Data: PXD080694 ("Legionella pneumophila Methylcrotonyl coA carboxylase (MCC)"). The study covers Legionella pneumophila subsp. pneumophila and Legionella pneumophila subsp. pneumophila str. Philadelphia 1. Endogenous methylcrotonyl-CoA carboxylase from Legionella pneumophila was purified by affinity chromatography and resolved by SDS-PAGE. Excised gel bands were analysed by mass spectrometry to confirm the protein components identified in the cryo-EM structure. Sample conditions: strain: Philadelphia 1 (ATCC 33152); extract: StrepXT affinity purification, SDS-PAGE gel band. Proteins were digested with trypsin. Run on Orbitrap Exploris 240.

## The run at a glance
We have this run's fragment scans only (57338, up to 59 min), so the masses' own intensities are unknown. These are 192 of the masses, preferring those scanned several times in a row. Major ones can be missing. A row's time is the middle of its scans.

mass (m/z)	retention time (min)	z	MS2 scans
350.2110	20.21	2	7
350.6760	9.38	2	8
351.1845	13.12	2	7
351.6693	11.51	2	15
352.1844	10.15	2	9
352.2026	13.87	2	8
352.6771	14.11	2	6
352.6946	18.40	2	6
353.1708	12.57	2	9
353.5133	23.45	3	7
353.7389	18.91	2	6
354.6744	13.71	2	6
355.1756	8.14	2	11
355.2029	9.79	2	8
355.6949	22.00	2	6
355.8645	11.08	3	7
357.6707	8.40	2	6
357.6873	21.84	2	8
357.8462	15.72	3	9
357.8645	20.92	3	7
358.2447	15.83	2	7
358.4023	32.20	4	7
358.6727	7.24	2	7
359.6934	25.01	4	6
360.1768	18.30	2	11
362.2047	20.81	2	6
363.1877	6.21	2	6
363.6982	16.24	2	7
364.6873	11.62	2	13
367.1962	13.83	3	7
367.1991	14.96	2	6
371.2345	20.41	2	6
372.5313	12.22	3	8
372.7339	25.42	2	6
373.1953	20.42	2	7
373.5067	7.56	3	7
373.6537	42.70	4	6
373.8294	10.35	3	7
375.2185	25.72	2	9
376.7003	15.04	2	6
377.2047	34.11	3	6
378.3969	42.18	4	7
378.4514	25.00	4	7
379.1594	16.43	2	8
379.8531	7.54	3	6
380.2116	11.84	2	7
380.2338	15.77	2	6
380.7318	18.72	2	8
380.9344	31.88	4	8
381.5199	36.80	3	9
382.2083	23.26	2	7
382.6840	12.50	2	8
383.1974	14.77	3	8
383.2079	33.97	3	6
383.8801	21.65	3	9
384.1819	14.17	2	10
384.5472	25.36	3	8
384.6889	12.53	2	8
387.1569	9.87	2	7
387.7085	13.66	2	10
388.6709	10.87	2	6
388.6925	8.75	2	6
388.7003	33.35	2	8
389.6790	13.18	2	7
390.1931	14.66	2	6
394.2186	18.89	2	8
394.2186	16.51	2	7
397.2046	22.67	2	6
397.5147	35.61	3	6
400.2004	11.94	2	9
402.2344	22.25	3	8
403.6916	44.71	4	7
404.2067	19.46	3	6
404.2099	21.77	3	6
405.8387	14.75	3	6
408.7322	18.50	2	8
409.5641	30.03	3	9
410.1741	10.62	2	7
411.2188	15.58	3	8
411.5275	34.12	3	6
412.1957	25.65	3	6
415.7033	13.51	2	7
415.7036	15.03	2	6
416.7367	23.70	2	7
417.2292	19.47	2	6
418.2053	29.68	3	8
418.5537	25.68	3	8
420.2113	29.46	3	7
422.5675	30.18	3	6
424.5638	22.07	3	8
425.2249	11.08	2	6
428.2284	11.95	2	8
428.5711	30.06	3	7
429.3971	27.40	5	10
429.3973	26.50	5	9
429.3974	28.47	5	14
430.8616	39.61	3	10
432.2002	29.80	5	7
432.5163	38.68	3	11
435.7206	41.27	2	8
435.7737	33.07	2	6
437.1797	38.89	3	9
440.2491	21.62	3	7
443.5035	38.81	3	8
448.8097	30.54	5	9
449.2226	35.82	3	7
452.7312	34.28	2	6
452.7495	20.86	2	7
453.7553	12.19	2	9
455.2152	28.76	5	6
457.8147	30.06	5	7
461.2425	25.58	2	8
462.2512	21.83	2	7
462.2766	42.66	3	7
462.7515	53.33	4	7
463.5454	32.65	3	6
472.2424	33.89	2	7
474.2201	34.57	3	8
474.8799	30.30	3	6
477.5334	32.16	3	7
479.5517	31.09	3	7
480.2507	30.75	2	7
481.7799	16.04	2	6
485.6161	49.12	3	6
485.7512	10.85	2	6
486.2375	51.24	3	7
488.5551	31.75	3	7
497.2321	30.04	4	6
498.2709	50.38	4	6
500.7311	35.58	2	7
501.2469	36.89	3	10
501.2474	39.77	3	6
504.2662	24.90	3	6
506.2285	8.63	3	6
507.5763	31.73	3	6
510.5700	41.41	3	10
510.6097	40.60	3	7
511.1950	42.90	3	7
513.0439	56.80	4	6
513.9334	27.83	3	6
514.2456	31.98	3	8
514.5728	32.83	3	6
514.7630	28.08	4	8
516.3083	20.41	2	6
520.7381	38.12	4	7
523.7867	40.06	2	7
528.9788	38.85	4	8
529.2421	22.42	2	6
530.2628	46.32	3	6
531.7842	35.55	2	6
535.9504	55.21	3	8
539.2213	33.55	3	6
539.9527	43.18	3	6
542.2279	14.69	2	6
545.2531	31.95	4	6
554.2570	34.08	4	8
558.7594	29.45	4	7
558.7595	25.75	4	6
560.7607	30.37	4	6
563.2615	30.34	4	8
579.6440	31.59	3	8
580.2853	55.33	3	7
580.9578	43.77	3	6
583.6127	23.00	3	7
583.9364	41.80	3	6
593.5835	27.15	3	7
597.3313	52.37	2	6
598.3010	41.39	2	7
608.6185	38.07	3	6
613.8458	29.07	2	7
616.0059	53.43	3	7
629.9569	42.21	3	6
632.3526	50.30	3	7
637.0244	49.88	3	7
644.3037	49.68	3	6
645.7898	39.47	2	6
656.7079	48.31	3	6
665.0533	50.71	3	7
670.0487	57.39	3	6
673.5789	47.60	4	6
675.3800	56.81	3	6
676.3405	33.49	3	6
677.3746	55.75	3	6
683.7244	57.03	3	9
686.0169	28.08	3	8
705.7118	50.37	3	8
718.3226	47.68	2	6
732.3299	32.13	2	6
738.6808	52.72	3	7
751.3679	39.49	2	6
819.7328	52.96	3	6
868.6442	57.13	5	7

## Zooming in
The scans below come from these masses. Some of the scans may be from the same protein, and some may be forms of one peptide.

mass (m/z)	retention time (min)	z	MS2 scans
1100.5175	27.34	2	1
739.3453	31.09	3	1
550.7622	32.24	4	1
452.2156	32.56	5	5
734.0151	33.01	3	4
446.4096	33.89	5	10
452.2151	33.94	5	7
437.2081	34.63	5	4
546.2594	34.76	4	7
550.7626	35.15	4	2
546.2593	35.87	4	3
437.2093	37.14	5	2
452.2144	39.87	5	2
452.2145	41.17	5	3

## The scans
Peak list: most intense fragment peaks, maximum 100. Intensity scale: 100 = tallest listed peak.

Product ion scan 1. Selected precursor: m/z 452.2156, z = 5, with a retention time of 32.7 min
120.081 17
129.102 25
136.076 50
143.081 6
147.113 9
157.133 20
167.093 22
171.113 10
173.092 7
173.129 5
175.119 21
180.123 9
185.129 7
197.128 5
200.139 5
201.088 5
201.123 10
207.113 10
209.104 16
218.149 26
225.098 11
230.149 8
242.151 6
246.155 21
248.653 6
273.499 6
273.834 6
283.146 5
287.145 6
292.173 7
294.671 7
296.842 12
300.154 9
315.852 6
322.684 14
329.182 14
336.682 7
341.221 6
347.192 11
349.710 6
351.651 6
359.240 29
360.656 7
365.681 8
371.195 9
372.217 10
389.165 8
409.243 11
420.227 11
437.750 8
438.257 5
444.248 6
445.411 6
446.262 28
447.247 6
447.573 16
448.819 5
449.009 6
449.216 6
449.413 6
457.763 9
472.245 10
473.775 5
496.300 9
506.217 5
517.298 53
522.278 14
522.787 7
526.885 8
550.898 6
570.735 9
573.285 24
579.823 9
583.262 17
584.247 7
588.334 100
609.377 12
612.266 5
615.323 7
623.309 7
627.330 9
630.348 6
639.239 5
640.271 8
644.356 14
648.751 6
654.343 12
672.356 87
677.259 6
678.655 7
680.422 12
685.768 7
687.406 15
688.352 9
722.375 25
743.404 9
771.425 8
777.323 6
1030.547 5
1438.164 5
Peptide candidates:
#1 HSGVSD[Carbamidomethyl]HYAENDAHALHLAR (less likely)
#2 HSGVSDH[Carbamidomethyl]YAENDAHALHLAR (less likely)
#3 [Carbamidomethyl]-HSGVSDHYAENDAHALHLAR (less likely)
#4 H[Carbamidomethyl]SGVSDHYAENDAHALHLAR (less likely)
Fragment matches for the first candidate: Imm-Y (136.076); y3 (359.240); y2 (246.155); y1 (175.119); y6 (680.422); y5 (609.377); y8+++ (296.842); b2 (225.098); y7++ (409.243); b10++ (570.735); y3++ (180.123); y4 (496.300); b6 (640.271); b7++ (389.165); b7 (777.323); y4++ (248.653); b9++ (506.217)

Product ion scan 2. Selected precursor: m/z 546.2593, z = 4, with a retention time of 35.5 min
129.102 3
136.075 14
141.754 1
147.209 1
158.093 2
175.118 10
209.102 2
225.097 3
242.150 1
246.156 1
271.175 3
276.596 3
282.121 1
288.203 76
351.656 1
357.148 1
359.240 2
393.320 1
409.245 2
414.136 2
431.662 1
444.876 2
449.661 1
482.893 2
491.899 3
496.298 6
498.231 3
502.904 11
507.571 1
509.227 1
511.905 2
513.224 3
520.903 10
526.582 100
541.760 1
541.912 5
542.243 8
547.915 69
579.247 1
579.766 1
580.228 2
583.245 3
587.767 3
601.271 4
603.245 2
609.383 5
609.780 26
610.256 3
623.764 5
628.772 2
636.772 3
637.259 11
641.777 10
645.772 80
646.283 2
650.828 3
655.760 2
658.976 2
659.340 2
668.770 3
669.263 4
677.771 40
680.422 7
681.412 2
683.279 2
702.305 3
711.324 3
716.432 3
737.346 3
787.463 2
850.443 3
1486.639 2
Peptide candidates:
#1 HSGVSD[Dehydrated]HYAENDAHALHLAR (less likely)
#2 HSGVS[Dehydrated]DHYAENDAHALHLAR (less likely)
Fragment matches for the first candidate: Imm-Y (136.075); y1 (175.118); y6 (680.422); y4 (496.298); y5 (609.383); b7 (702.305); y12-NH3++ (650.828); b2 (225.097); y12++ (659.340); y1-NH3 (158.093); y3 (359.240); y7++ (409.245); b13++ (683.279); b18+++ (646.283); precursor-H2O++++ (541.760); b7++ (351.656); y2 (246.156); b3 (282.121)

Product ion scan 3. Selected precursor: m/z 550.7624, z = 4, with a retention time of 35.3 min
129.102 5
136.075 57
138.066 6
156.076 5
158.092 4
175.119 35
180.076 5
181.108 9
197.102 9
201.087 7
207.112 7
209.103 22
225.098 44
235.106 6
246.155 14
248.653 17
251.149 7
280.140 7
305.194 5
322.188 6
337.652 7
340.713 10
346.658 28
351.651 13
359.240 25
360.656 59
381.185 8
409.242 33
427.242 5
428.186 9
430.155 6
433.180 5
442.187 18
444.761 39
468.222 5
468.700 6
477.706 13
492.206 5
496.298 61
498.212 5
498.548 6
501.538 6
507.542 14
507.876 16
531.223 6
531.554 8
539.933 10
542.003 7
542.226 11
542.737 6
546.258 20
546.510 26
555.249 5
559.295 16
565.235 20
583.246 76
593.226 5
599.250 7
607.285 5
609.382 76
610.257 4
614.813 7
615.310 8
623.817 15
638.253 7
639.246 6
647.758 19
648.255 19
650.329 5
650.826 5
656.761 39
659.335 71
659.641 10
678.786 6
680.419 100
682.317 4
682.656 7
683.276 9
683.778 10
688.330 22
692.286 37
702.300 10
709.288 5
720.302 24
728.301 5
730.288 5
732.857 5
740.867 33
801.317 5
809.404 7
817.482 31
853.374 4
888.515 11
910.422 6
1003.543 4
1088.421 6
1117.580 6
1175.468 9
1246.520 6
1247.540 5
Peptide candidates:
#1 HSGVSDHYAENDAHALHLAR (almost certain)
Fragment matches: y6 (680.419); y5 (609.382); b6 (583.246); y12++ (659.335); y4 (496.298); b7++ (360.656); Imm-Y (136.075); b2 (225.098); b12++ (656.761); y8++ (444.761); b13++ (692.286); y1 (175.119); y13++ (740.867); y7++ (409.242); y7 (817.482); precursor-NH3++++ (546.510); y3 (359.240); b7 (720.302); y19+++ (688.330); int(AH) (209.103); b6-H2O (565.235); precursor-H2O++++ (546.258); b12-H2O++ (647.758); b12-NH3++ (648.255); b8++ (442.187); y4++ (248.653); y10++ (559.295); b14+++ M+1 (507.876); y11++ (623.817); b14+++ (507.542); y2 (246.155); b9++ (477.706); b7-H2O++ (351.651); y8 (888.515); b10++ (542.226); y6++ (340.713); b7-H2O (702.300); b13-H2O++ M+1 (683.778); y14+++ (539.933); int(AH-CO) (181.108); b13-H2O++ (683.276); a2 (197.102); b15+++ M+1 (531.554); y11-H2O++ M+1 (615.310); b4 (381.185); int(LH) (251.149); int(YA-CO) (207.112); y14++ (809.404); y11-H2O++ (614.813); b11++ (599.250); int(AHA) (280.140); int(AE) (201.087); int(AEND) (430.155); int(YA) (235.106); int(HAL) (322.188); y10 (1117.580); b9-H2O++ (468.700); y16++ (910.422); b15+++ (531.223); y12-NH3++ (650.826); a6 (555.249); y5++ (305.194); b8-H2O++ (433.180); y16+++ (607.285); b5 (468.222); y12-H2O++ (650.329); y1-NH3 (158.092); y9 (1003.543)

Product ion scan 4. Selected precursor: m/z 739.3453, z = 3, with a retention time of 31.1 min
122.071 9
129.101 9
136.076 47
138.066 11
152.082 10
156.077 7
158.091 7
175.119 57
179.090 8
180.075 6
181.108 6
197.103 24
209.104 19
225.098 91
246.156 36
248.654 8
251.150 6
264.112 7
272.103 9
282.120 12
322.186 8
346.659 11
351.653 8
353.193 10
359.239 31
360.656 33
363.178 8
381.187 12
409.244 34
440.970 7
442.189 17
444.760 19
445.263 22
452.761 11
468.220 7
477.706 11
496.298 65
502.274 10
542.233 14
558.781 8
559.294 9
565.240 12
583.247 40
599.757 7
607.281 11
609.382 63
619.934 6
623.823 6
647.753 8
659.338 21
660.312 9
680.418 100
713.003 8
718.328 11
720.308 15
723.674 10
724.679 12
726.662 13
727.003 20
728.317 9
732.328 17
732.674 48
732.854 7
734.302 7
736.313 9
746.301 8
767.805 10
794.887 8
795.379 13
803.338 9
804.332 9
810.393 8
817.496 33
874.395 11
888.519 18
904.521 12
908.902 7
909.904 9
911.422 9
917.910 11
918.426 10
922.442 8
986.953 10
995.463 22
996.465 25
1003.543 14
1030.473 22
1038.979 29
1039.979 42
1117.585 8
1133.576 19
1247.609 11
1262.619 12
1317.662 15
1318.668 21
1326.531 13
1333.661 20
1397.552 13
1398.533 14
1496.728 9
Peptide candidates: unidentified

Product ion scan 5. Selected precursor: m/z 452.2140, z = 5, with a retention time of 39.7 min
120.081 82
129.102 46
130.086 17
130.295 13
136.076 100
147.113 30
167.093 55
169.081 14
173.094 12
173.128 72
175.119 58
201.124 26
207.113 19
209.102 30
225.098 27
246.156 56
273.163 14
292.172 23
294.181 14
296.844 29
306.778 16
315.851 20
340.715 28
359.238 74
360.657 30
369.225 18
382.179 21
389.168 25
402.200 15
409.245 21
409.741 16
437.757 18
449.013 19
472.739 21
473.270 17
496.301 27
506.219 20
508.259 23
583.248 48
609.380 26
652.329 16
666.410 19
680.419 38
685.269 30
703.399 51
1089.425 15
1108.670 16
Peptide candidates:
#1 HSGVSDHYAENDAH[Carbamidomethyl]ALHLAR (less likely)
#2 HSGVSDH[Carbamidomethyl]YAENDAHALHLAR (less likely)
#3 HSGVSDHYAEND[Carbamidomethyl]AHALHLAR (less likely)
#4 HSGVSDHYAE[Carbamidomethyl]NDAHALHLAR (less likely)
Fragment matches for the first candidate: Imm-Y (136.076); y3 (359.238); y1 (175.119); y2 (246.156); b6 (583.248); y6 (680.419); b7++ (360.657); y6++ (340.715); y4 (496.301); b2 (225.098); y5 (609.380); y7+++ (292.172); y8+++ (315.851); y7++ (437.757); y8++ (473.270); y11++ (652.329)

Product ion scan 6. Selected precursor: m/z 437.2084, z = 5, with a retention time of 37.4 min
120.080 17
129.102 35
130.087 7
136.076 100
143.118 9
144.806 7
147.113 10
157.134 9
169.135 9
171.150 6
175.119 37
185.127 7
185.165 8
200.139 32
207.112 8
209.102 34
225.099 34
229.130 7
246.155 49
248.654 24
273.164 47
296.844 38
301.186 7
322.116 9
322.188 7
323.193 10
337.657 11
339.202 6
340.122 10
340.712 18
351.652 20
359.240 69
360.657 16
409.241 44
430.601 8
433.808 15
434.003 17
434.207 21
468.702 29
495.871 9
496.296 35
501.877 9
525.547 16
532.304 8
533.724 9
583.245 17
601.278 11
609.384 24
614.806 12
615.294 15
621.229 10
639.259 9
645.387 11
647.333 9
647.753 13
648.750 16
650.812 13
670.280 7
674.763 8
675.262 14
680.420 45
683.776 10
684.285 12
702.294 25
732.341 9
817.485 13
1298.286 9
Peptide candidates:
#1 HSGVSD[Dehydrated]HYAENDAHALHLAR (less likely)
#2 HSGVS[Dehydrated]DHYAENDAHALHLAR (less likely)
#3 HSGVSDHYAEND[Dehydrated]AHALHLAR (less likely)
#4 HSGVSDHYAE[Dehydrated]NDAHALHLAR (less likely)
Fragment matches for the first candidate: Imm-Y (136.076); y3 (359.240); y2 (246.155); y7+++ (273.164); y6 (680.420); y7++ (409.241); y8+++ (296.844); y1 (175.119); y4 (496.296); b2 (225.099); int(AH) (209.102); b9++ (468.702); b7 (702.294); y4++ (248.654); y5 (609.384); b7++ (351.652); y6++ (340.712); precursor-NH3^5 (433.808); b12++ (647.753); y7 (817.485); b7-H2O (684.285); y11-H2O++ (614.806); y16+++ (601.278); int(SD[Dehydrated]H) (322.116); int(AL-CO) (157.134); b13-NH3++ (674.763); y2-NH3 (229.130); int(AL) (185.127); int(HAL) (322.188)

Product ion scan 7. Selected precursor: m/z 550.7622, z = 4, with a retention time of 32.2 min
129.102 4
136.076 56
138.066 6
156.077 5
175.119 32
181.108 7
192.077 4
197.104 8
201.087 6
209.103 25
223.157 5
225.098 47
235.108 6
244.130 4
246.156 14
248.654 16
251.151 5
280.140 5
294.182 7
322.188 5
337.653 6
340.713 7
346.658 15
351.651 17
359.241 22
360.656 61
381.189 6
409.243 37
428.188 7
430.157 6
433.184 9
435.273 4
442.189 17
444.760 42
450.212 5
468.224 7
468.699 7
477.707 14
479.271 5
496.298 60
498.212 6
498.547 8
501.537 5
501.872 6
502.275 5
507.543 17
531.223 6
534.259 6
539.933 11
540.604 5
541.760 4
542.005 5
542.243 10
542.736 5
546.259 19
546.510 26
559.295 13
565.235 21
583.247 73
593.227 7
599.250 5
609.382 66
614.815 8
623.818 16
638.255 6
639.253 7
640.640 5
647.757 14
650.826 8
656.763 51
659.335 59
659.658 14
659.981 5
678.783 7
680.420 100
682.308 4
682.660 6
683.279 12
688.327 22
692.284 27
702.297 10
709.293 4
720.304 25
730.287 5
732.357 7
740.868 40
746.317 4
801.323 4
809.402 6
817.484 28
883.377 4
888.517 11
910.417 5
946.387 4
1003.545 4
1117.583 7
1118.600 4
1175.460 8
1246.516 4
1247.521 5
Same precursor as scan 3, but 3 min earlier. The peaks in common include that scan's y10, y10++, y11++, y12++, y13++, y14++, y14+++ and y19+++.
Peptide candidates:
#1 HSGVSDHYAENDAHALHLAR (almost certain)
Fragment matches: y6 (680.420); b6 (583.247); y5 (609.382); b7++ (360.656); y4 (496.298); y12++ (659.335); Imm-Y (136.076); b12++ (656.763); b2 (225.098); y8++ (444.760); y13++ (740.868); y7++ (409.243); y1 (175.119); y7 (817.484); b13++ (692.284); precursor-NH3++++ (546.510); b7 (720.304); int(AH) (209.103); y3 (359.241); y19+++ (688.327); b6-H2O (565.235); precursor-H2O++++ (546.259); b8++ (442.189); b14+++ (507.543); b7-H2O++ (351.651); y11++ (623.818); y4++ (248.654); y2 (246.156); b12-H2O++ (647.757); b9++ (477.707); y10++ (559.295); b13-H2O++ (683.279); y14+++ (539.933); y8 (888.517); b7-H2O (702.297); b8-H2O++ (433.184); y12-NH3++ (650.826); a2 (197.104); y11-H2O++ (614.815); int(AH-CO) (181.108); y10 (1117.583); y6++ (340.713); b5 (468.224); y13-NH3++ (732.357); b9-H2O++ (468.699); int(YA) (235.108); b15+++ (531.223); b4 (381.189); y14++ (809.402); int(AEND) (430.157); int(AE) (201.087); b11++ (599.250); y4-NH3 (479.271); int(LH) (251.151); int(HAL) (322.188); b5-H2O (450.212); int(LH-CO) (223.157); int(AHA) (280.140); y9++ (502.275); b8 (883.377); y9 (1003.545); int(SGV) (244.130); int(ALHL) (435.273)

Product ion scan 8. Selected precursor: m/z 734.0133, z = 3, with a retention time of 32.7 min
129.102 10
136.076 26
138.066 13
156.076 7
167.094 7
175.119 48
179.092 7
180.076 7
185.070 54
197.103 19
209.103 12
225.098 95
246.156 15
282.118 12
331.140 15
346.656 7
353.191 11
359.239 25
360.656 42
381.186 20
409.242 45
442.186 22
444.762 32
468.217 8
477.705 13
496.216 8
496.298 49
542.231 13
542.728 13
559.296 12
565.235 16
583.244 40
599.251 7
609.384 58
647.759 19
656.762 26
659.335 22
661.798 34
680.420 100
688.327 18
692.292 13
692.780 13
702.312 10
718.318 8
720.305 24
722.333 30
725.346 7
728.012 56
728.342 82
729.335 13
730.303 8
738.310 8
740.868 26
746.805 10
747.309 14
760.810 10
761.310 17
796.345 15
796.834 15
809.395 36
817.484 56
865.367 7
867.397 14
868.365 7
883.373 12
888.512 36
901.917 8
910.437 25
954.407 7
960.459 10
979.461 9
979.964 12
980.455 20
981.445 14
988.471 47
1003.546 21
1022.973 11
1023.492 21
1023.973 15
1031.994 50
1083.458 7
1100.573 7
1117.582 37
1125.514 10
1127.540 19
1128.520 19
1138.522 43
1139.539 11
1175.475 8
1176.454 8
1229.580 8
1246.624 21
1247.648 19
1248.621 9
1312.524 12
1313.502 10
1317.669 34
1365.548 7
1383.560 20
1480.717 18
The same neutral mass as scan 7, at another charge and at about the same time. The peaks in common include scan 7's y8++, y9, y10, y10++, y12++, y13++, y14++ and y19+++.
Peptide candidates:
#1 HSGVSDHYAENDAHALHLAR (almost certain)
Fragment matches: y6 (680.420); b2 (225.098); precursor-NH3+++ (728.342); y5 (609.384); precursor-H2O+++ (728.012); y7 (817.484); y19++ (1031.994); y4 (496.298); y1 (175.119); y18++ (988.471); y7++ (409.242); b7++ (360.656); b6 (583.244); y10 (1117.582); y14++ (809.395); y8 (888.512); y12 (1317.669); y8++ (444.762); y13++ (740.868); b12++ (656.762); Imm-Y (136.076); y16++ (910.437); y3 (359.239); b7 (720.305); y12++ (659.335); b8++ (442.186); y11 (1246.624); y9 (1003.546); y19-NH3++ (1023.492); b13 (1383.560); b4 (381.186); a2 (197.103); b12-H2O++ (647.759); y13 (1480.717); y19+++ (688.327); b14++ M+1 (761.310); b6-H2O (565.235); b15++ (796.345); y2 (246.156); b13++ (692.292); b9++ (477.705); b10++ M+1 (542.728); b10++ (542.231); y10++ (559.296); b3 (282.118); int(AH) (209.103); b12 (1312.524); y18-NH3++ (979.964); b8 (883.373); y19-H2O++ (1022.973); a4 (353.191); b14++ (760.810); y18-H2O++ (979.461); y11-NH3 (1229.580); y16-NH3++ (901.917); b5 (468.217); b11++ (599.251); b13-H2O (1365.548); y10-NH3 (1100.573); b8-H2O (865.367); b9 (954.407); b10 (1083.458)

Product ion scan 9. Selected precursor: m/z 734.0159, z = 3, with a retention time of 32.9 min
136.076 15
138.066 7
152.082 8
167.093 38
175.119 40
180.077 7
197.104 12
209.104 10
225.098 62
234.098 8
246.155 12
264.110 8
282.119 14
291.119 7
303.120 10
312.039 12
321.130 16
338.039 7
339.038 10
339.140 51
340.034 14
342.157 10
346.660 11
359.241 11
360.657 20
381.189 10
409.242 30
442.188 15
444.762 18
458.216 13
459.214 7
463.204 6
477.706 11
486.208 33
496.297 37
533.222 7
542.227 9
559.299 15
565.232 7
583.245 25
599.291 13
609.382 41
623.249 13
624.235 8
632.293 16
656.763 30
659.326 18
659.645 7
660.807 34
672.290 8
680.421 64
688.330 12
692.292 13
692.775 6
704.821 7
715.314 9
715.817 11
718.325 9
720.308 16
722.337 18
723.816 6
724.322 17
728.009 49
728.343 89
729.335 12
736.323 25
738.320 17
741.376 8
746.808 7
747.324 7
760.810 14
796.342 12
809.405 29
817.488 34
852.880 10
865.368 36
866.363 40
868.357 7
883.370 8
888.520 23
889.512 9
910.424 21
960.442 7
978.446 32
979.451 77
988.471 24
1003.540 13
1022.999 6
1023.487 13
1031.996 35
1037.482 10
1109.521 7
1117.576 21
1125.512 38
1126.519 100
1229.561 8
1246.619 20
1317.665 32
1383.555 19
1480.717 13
Same neutral mass as scan 3, in a different charge state, but 2 min earlier. Recurring here: that scan's y8++, y9, y10, y10++, y12++, y14++, y16++ and y19+++.
Peptide candidates:
#1 HSGVSDHYAENDAHALHLAR (almost certain)
Fragment matches: precursor-NH3+++ (728.343); y6 (680.421); b2 (225.098); precursor-H2O+++ (728.009); y5 (609.382); y1 (175.119); y4 (496.297); b8-H2O (865.368); y19++ (1031.996); y7 (817.488); y12 (1317.665); y7++ (409.242); b12++ (656.763); y14++ (809.405); b6 (583.245); y18++ (988.471); y8 (888.520); y16++ (910.424); y10 (1117.576); b7++ (360.657); y11 (1246.619); b13 (1383.555); y12++ (659.326); y8++ (444.762); b7 (720.308); Imm-Y (136.076); y10++ (559.299); b8++ (442.188); b3 (282.119); b14++ (760.810); y9 (1003.540); y19-NH3++ (1023.487); y13 (1480.717); y19+++ (688.330); y2 (246.155); a2 (197.104); b9++ (477.706); y3 (359.241); b4 (381.189); b16++ (852.880); int(AH) (209.104); b10++ (542.227); b3-H2O (264.110); b8 (883.370); b6-H2O (565.232); b10-H2O++ (533.222)

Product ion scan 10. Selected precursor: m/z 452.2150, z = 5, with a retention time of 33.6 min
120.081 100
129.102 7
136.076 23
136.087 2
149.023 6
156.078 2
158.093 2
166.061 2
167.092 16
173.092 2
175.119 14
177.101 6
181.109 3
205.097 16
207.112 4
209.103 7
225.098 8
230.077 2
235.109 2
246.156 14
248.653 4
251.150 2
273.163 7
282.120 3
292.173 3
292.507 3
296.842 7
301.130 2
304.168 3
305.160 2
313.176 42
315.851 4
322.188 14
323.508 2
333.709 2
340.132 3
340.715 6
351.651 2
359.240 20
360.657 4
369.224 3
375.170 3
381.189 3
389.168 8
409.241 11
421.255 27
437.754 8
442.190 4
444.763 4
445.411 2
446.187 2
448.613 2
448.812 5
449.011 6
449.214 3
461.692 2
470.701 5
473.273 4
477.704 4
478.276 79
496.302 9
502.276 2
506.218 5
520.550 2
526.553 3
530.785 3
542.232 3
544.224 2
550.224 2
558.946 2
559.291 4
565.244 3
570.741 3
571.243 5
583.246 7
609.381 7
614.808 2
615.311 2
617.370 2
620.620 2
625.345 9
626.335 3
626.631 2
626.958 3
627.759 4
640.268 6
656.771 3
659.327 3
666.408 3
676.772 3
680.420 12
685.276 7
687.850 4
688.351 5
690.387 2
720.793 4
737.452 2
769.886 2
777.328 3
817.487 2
Compared with scan 9, the neutral mass is about 57.01 Da heavier. The peaks in common include scan 9's y4, y5, y6, y7, y7++, y8++, y10++ and y12++. Moved by the same mass, divided by the ion's charge: that scan's b7 to 777.328, b7++ to 389.168, b8++ to 470.701, b9++ to 506.218, b10++ to 570.741.
Peptide candidates:
#1 HSGVSDH[Carbamidomethyl]YAENDAHALHLAR (about even)
#2 HSGVSD[Carbamidomethyl]HYAENDAHALHLAR (less likely)
#3 HSGVSDHYAE[Carbamidomethyl]NDAHALHLAR (less likely)
Fragment matches for the first candidate: Imm-Y (136.076); y3 (359.240); y2 (246.156); int(HAL) (322.188); y1 (175.119); y6 (680.420); y7++ (409.241); y4 (496.302); b7++ (389.168); b2 (225.098); y7+++ (273.163); y5 (609.381); b12++ (685.276); b6 (583.246); y8+++ (296.842); y6++ (340.715); precursor-NH3^5 M+1 (449.011); precursor-NH3^5 (448.812); b8++ (470.701); b9++ (506.218); b10++ M+1 (571.243); y8++ (444.763); y4++ (248.653); y10++ (559.291); b13++ (720.793); b11++ (627.759); y12++ (659.327); b10++ (570.741); precursor-NH3^5 M+2 (449.214); b3 (282.120); b14+++ (526.553); b12-NH3++ (676.772); b6-H2O (565.244); b7 (777.328); b4 (381.189); y9++ (502.276); y1-NH3 (158.093); precursor-H2O^5 (448.613); y11-NH3++ (615.311); y7 (817.487); b8-H2O++ (461.692); b15+++ (550.224); y14+++ (558.946); y11-H2O++ (614.808)

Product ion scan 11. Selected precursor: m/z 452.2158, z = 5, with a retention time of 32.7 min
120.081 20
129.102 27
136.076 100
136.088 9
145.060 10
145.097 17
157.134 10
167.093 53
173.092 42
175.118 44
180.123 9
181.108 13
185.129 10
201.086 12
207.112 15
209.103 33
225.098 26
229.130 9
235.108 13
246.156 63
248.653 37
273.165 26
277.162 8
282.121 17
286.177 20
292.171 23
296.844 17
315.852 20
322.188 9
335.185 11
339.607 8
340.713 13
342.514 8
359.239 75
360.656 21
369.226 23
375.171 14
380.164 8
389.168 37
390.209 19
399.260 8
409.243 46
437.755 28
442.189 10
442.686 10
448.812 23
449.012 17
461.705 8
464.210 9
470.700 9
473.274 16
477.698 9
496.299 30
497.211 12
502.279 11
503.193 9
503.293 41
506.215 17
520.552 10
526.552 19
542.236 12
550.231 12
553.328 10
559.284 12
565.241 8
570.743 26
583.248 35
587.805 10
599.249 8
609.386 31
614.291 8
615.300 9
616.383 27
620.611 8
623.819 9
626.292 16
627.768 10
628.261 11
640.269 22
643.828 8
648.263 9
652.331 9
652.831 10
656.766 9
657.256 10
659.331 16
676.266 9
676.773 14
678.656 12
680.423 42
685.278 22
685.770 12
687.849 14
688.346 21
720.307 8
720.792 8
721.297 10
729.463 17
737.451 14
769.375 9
Compared with scan 9, the neutral mass is about 57.02 Da heavier. Recurring here: scan 9's b10++, b12++, y1, y2, y3, y4, y5 and y6. Moved by the same mass, divided by the ion's charge: that scan's y7++ to 437.755, y8++ to 473.274, y10++ to 587.805, y12++ to 687.849.
Peptide candidates:
#1 HSGVSDHYAENDAH[Carbamidomethyl]ALHLAR (about even)
#2 HSGVSDHYAEND[Carbamidomethyl]AHALHLAR (less likely)
Fragment matches for the first candidate: Imm-Y (136.076); y3 (359.239); y2 (246.156); y1 (175.118); y6 (680.423); int(AE-CO) (173.092); y4++ (248.653); b6 (583.248); y5 (609.386); y4 (496.299); y7++ (437.755); b2 (225.098); y7+++ (292.171); precursor-NH3^5 (448.812); b7++ (360.656); y12++ M+1 (688.346); y8+++ (315.852); b14+++ (526.552); precursor-NH3^5 M+1 (449.012); b3 (282.121); y16+++ (626.292); y8++ (473.274); int(YA-CO) (207.112); y12++ (687.849); y6++ (340.713); int(YA) (235.108); b10++ (542.236); int(AE) (201.086); b15+++ (550.231); int(SG) (145.060); int(AL) (185.129); y11++ M+1 (652.831); int(AL-CO) (157.134); b8++ (442.189); y10++ (587.805); y11++ (652.331); y3++ (180.123); y13++ (769.375); y2-NH3 (229.130); int(ALH) (322.188); b12++ (656.766); b11++ (599.249); b6-H2O (565.241); b7 (720.307)

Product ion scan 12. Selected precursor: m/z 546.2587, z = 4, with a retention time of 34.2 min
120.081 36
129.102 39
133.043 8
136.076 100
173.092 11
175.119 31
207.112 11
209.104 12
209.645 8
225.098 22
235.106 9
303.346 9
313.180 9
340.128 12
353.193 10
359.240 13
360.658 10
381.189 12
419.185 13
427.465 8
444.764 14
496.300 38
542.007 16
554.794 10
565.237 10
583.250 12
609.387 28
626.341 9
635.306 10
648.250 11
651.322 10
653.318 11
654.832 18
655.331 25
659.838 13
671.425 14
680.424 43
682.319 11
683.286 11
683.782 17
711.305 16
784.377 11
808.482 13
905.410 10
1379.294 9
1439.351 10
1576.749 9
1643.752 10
Against scan 8, the neutral mass is about 18.01 Da lighter. Shared peaks include scan 8's b6, b7++, y1, y3, y4, y5, y6 and y8++. Shifted by that mass, divided by the ion's charge: scan 8's b13++ to 683.286, y19+++ to 682.319.
Peptide candidates:
#1 HSGVSDHYAEND[Dehydrated]AHALHLAR (about even)
#2 HSGVSDHYAE[Dehydrated]NDAHALHLAR (less likely)
Fragment matches for the first candidate: Imm-Y (136.076); y6 (680.424); y4 (496.300); y1 (175.119); y5 (609.387); b2 (225.098); b13++ M+1 (683.782); precursor-NH3++++ (542.007); y8++ (444.764); y3 (359.240); b4 (381.189); int(AH) (209.104); b6 (583.250); int(SDH) (340.128); b13++ (683.286); y19+++ (682.319); y18+++ (653.318); int(YA-CO) (207.112); a4 (353.193); b6-H2O (565.237); b7++ (360.658); int(YA) (235.106)

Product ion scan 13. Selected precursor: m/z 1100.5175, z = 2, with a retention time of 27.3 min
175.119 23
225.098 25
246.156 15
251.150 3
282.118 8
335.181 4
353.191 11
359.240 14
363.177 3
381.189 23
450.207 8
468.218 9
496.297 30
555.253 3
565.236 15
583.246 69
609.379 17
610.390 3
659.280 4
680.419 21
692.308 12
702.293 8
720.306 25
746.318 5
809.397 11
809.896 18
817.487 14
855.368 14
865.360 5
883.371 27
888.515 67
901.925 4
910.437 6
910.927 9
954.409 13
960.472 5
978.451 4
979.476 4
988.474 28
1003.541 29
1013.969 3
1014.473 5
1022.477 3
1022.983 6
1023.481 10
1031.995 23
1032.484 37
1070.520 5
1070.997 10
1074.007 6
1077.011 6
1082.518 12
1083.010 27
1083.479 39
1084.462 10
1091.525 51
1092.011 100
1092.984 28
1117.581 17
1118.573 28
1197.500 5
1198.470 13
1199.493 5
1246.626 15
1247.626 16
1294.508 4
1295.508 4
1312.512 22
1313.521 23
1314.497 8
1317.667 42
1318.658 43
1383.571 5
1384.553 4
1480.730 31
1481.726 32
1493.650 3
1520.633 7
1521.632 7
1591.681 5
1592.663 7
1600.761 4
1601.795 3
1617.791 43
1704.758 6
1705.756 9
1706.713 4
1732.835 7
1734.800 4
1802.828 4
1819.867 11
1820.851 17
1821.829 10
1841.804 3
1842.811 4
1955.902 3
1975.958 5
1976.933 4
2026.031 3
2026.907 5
The same neutral mass as scan 3, in a different charge state, but 8 min earlier. Shared peaks include that scan's y5, y6, y7, y8, y9, y10, y14++ and y16++.
Peptide candidates:
#1 HSGVSDHYAENDAHALHLAR (almost certain)
Fragment matches: precursor-NH3++ (1092.011); b6 (583.246); y8 (888.515); precursor-H2O++ (1091.525); y14 (1617.791); y12 (1317.667); y13 M+1 (1481.726); y13 (1480.730); y4 (496.297); y9 (1003.541); y18++ (988.474); b8 (883.371); b2 (225.098); b7 (720.306); y1 (175.119); b12 M+1 (1313.521); b4 (381.189); y19++ (1031.995); b12 (1312.512); y6 (680.419); y14++ M+1 (809.896); y10 (1117.581); y5 (609.379); y11 M+1 (1247.626); y2 (246.156); y11 (1246.626); b6-H2O (565.236); y3 (359.240); y7 (817.487); b9 (954.409); a7 (692.308); y14++ (809.397); a4 (353.191); y16 (1819.867); y19-NH3++ (1023.481); b5 (468.218); b16 M+1 (1705.756); b3 (282.118); b5-H2O (450.207); b7-H2O (702.293); b14 M+1 (1521.632); y15 (1732.835); b14 (1520.633); b16 (1704.758); y19-H2O++ (1022.983); y16++ (910.437); b11 (1197.500); b13 (1383.571); b8-H2O (865.360); b15 (1591.681); y18 (1975.958); y14-NH3 (1600.761); y16-NH3++ (901.925); b17 M+1 (1842.811); y16-NH3 (1802.828); b12-NH3 (1295.508); b12-H2O (1294.508); y18-H2O++ (979.476); b17 (1841.804); int(LH) (251.150); a6 (555.253); b4-H2O (363.177)

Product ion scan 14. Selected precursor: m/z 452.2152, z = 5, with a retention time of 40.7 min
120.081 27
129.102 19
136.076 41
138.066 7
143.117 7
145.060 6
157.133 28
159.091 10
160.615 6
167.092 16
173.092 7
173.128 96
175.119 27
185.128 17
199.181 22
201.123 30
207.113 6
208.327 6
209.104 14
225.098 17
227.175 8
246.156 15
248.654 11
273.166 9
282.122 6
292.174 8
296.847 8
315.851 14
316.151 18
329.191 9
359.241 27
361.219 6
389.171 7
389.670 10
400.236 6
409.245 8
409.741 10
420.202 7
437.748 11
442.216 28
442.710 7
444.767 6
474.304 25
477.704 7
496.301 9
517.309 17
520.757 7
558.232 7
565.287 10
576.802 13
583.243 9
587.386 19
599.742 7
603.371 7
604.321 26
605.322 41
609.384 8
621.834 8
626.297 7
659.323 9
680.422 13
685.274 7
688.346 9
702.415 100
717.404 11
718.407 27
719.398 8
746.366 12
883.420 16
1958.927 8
Peptide candidates:
#1 HSGVSDH[Carbamidomethyl]YAENDAHALHLAR (about even)
#2 HSGVSDHYAEND[Carbamidomethyl]AHALHLAR (less likely)
#3 HSGVSDHYAE[Carbamidomethyl]NDAHALHLAR (less likely)
Fragment matches for the first candidate: Imm-Y (136.076); y3 (359.241); y1 (175.119); b2 (225.098); y2 (246.156); y6 (680.422); y4++ (248.654); b6 (583.243); y4 (496.301); y7+++ (273.166); y17+++ (659.323); y7++ (409.245); y5 (609.384); y8+++ (296.847); y17-NH3 (1958.927); int(H[Carbamidomethyl]YAE) (558.232); y16+++ (626.297); b12++ (685.274); b7++ (389.171); b3 (282.122); y8++ (444.767)

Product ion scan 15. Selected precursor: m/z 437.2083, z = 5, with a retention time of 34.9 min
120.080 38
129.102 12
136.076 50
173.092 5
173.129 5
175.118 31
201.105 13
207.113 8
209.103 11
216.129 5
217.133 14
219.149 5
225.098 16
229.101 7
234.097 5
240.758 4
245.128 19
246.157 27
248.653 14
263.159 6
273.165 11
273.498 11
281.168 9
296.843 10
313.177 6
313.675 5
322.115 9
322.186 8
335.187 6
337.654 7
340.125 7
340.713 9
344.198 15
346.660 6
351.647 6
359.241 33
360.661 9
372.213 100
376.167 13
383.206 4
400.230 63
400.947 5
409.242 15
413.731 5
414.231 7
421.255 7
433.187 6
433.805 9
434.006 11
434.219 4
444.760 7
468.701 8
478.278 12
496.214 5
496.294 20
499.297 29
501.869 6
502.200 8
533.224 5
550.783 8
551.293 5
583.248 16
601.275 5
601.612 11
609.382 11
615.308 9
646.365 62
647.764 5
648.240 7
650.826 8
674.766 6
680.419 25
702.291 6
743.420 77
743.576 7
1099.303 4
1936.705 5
Peptide candidates: unassigned

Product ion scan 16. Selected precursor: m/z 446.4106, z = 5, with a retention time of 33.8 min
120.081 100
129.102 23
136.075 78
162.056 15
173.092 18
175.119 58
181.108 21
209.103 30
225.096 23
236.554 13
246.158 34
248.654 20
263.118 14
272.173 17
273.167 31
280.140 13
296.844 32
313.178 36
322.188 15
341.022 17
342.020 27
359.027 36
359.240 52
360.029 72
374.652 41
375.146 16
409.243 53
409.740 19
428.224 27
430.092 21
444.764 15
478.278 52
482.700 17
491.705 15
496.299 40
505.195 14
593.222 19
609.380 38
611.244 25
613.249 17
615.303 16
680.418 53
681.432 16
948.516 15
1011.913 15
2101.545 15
Against scan 9, the neutral mass is about 27.99 Da heavier. Recurring here: that scan's y1, y2, y3, y4, y5, y6, y7++ and y8++. Shifted by that mass, divided by the ion's charge: scan 9's b6 to 611.244, b7++ to 374.652, b9++ to 491.705.
Peptide candidates:
#1 HSGVS[Formyl]DHYAENDAHALHLAR (about even)
#2 [Formyl]-HSGVSDHYAENDAHALHLAR (less likely)
#3 HS[Formyl]GVSDHYAENDAHALHLAR (less likely)
Fragment matches for the first candidate: Imm-Y (136.075); y1 (175.119); y7++ (409.243); y6 (680.418); y3 (359.240); b7++ (374.652); y4 (496.299); y5 (609.380); y2 (246.158); y8+++ (296.844); y7+++ (273.167); int(AH) (209.103); b6 (611.244); b2 (225.096); int(AH-CO) (181.108); y4++ (248.654); b6-H2O (593.222); b11++ (613.249); b9-H2O++ (482.700); y11-NH3++ (615.303); b9++ (491.705); int(HAL) (322.188); y8++ (444.764); int(AHA) (280.140)

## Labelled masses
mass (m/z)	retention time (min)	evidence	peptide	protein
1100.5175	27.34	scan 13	HSGVSDHYAENDAHALHLAR	Propionyl CoA carboxylase beta subunit (Q5ZUH1)
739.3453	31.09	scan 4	unknown	-
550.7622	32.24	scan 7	HSGVSDHYAENDAHALHLAR	Propionyl CoA carboxylase beta subunit (Q5ZUH1)
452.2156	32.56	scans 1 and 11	HSGVSDHYAENDAH[Carbamidomethyl]ALHLAR (uncertain)	Propionyl CoA carboxylase beta subunit (Q5ZUH1), if the peptide is right
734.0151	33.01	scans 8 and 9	HSGVSDHYAENDAHALHLAR	Propionyl CoA carboxylase beta subunit (Q5ZUH1)
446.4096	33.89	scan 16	HSGVS[Formyl]DHYAENDAHALHLAR (site uncertain)	Propionyl CoA carboxylase beta subunit (Q5ZUH1)
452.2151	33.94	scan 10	HSGVSDH[Carbamidomethyl]YAENDAHALHLAR (uncertain)	Propionyl CoA carboxylase beta subunit (Q5ZUH1), if the peptide is right
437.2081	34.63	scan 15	unknown	-
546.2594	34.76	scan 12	HSGVSDHYAEND[Dehydrated]AHALHLAR (site uncertain)	Propionyl CoA carboxylase beta subunit (Q5ZUH1)
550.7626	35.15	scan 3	HSGVSDHYAENDAHALHLAR	Propionyl CoA carboxylase beta subunit (Q5ZUH1)
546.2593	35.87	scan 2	HSGVSD[Dehydrated]HYAENDAHALHLAR (only a guess)	Propionyl CoA carboxylase beta subunit (Q5ZUH1), if the peptide is right
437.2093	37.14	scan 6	HSGVSD[Dehydrated]HYAENDAHALHLAR (only a guess)	Propionyl CoA carboxylase beta subunit (Q5ZUH1), if the peptide is right
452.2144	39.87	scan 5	HSGVSDHYAENDAH[Carbamidomethyl]ALHLAR (only a guess)	Propionyl CoA carboxylase beta subunit (Q5ZUH1), if the peptide is right
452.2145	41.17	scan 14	HSGVSDH[Carbamidomethyl]YAENDAHALHLAR (only a guess)	Propionyl CoA carboxylase beta subunit (Q5ZUH1), if the peptide is right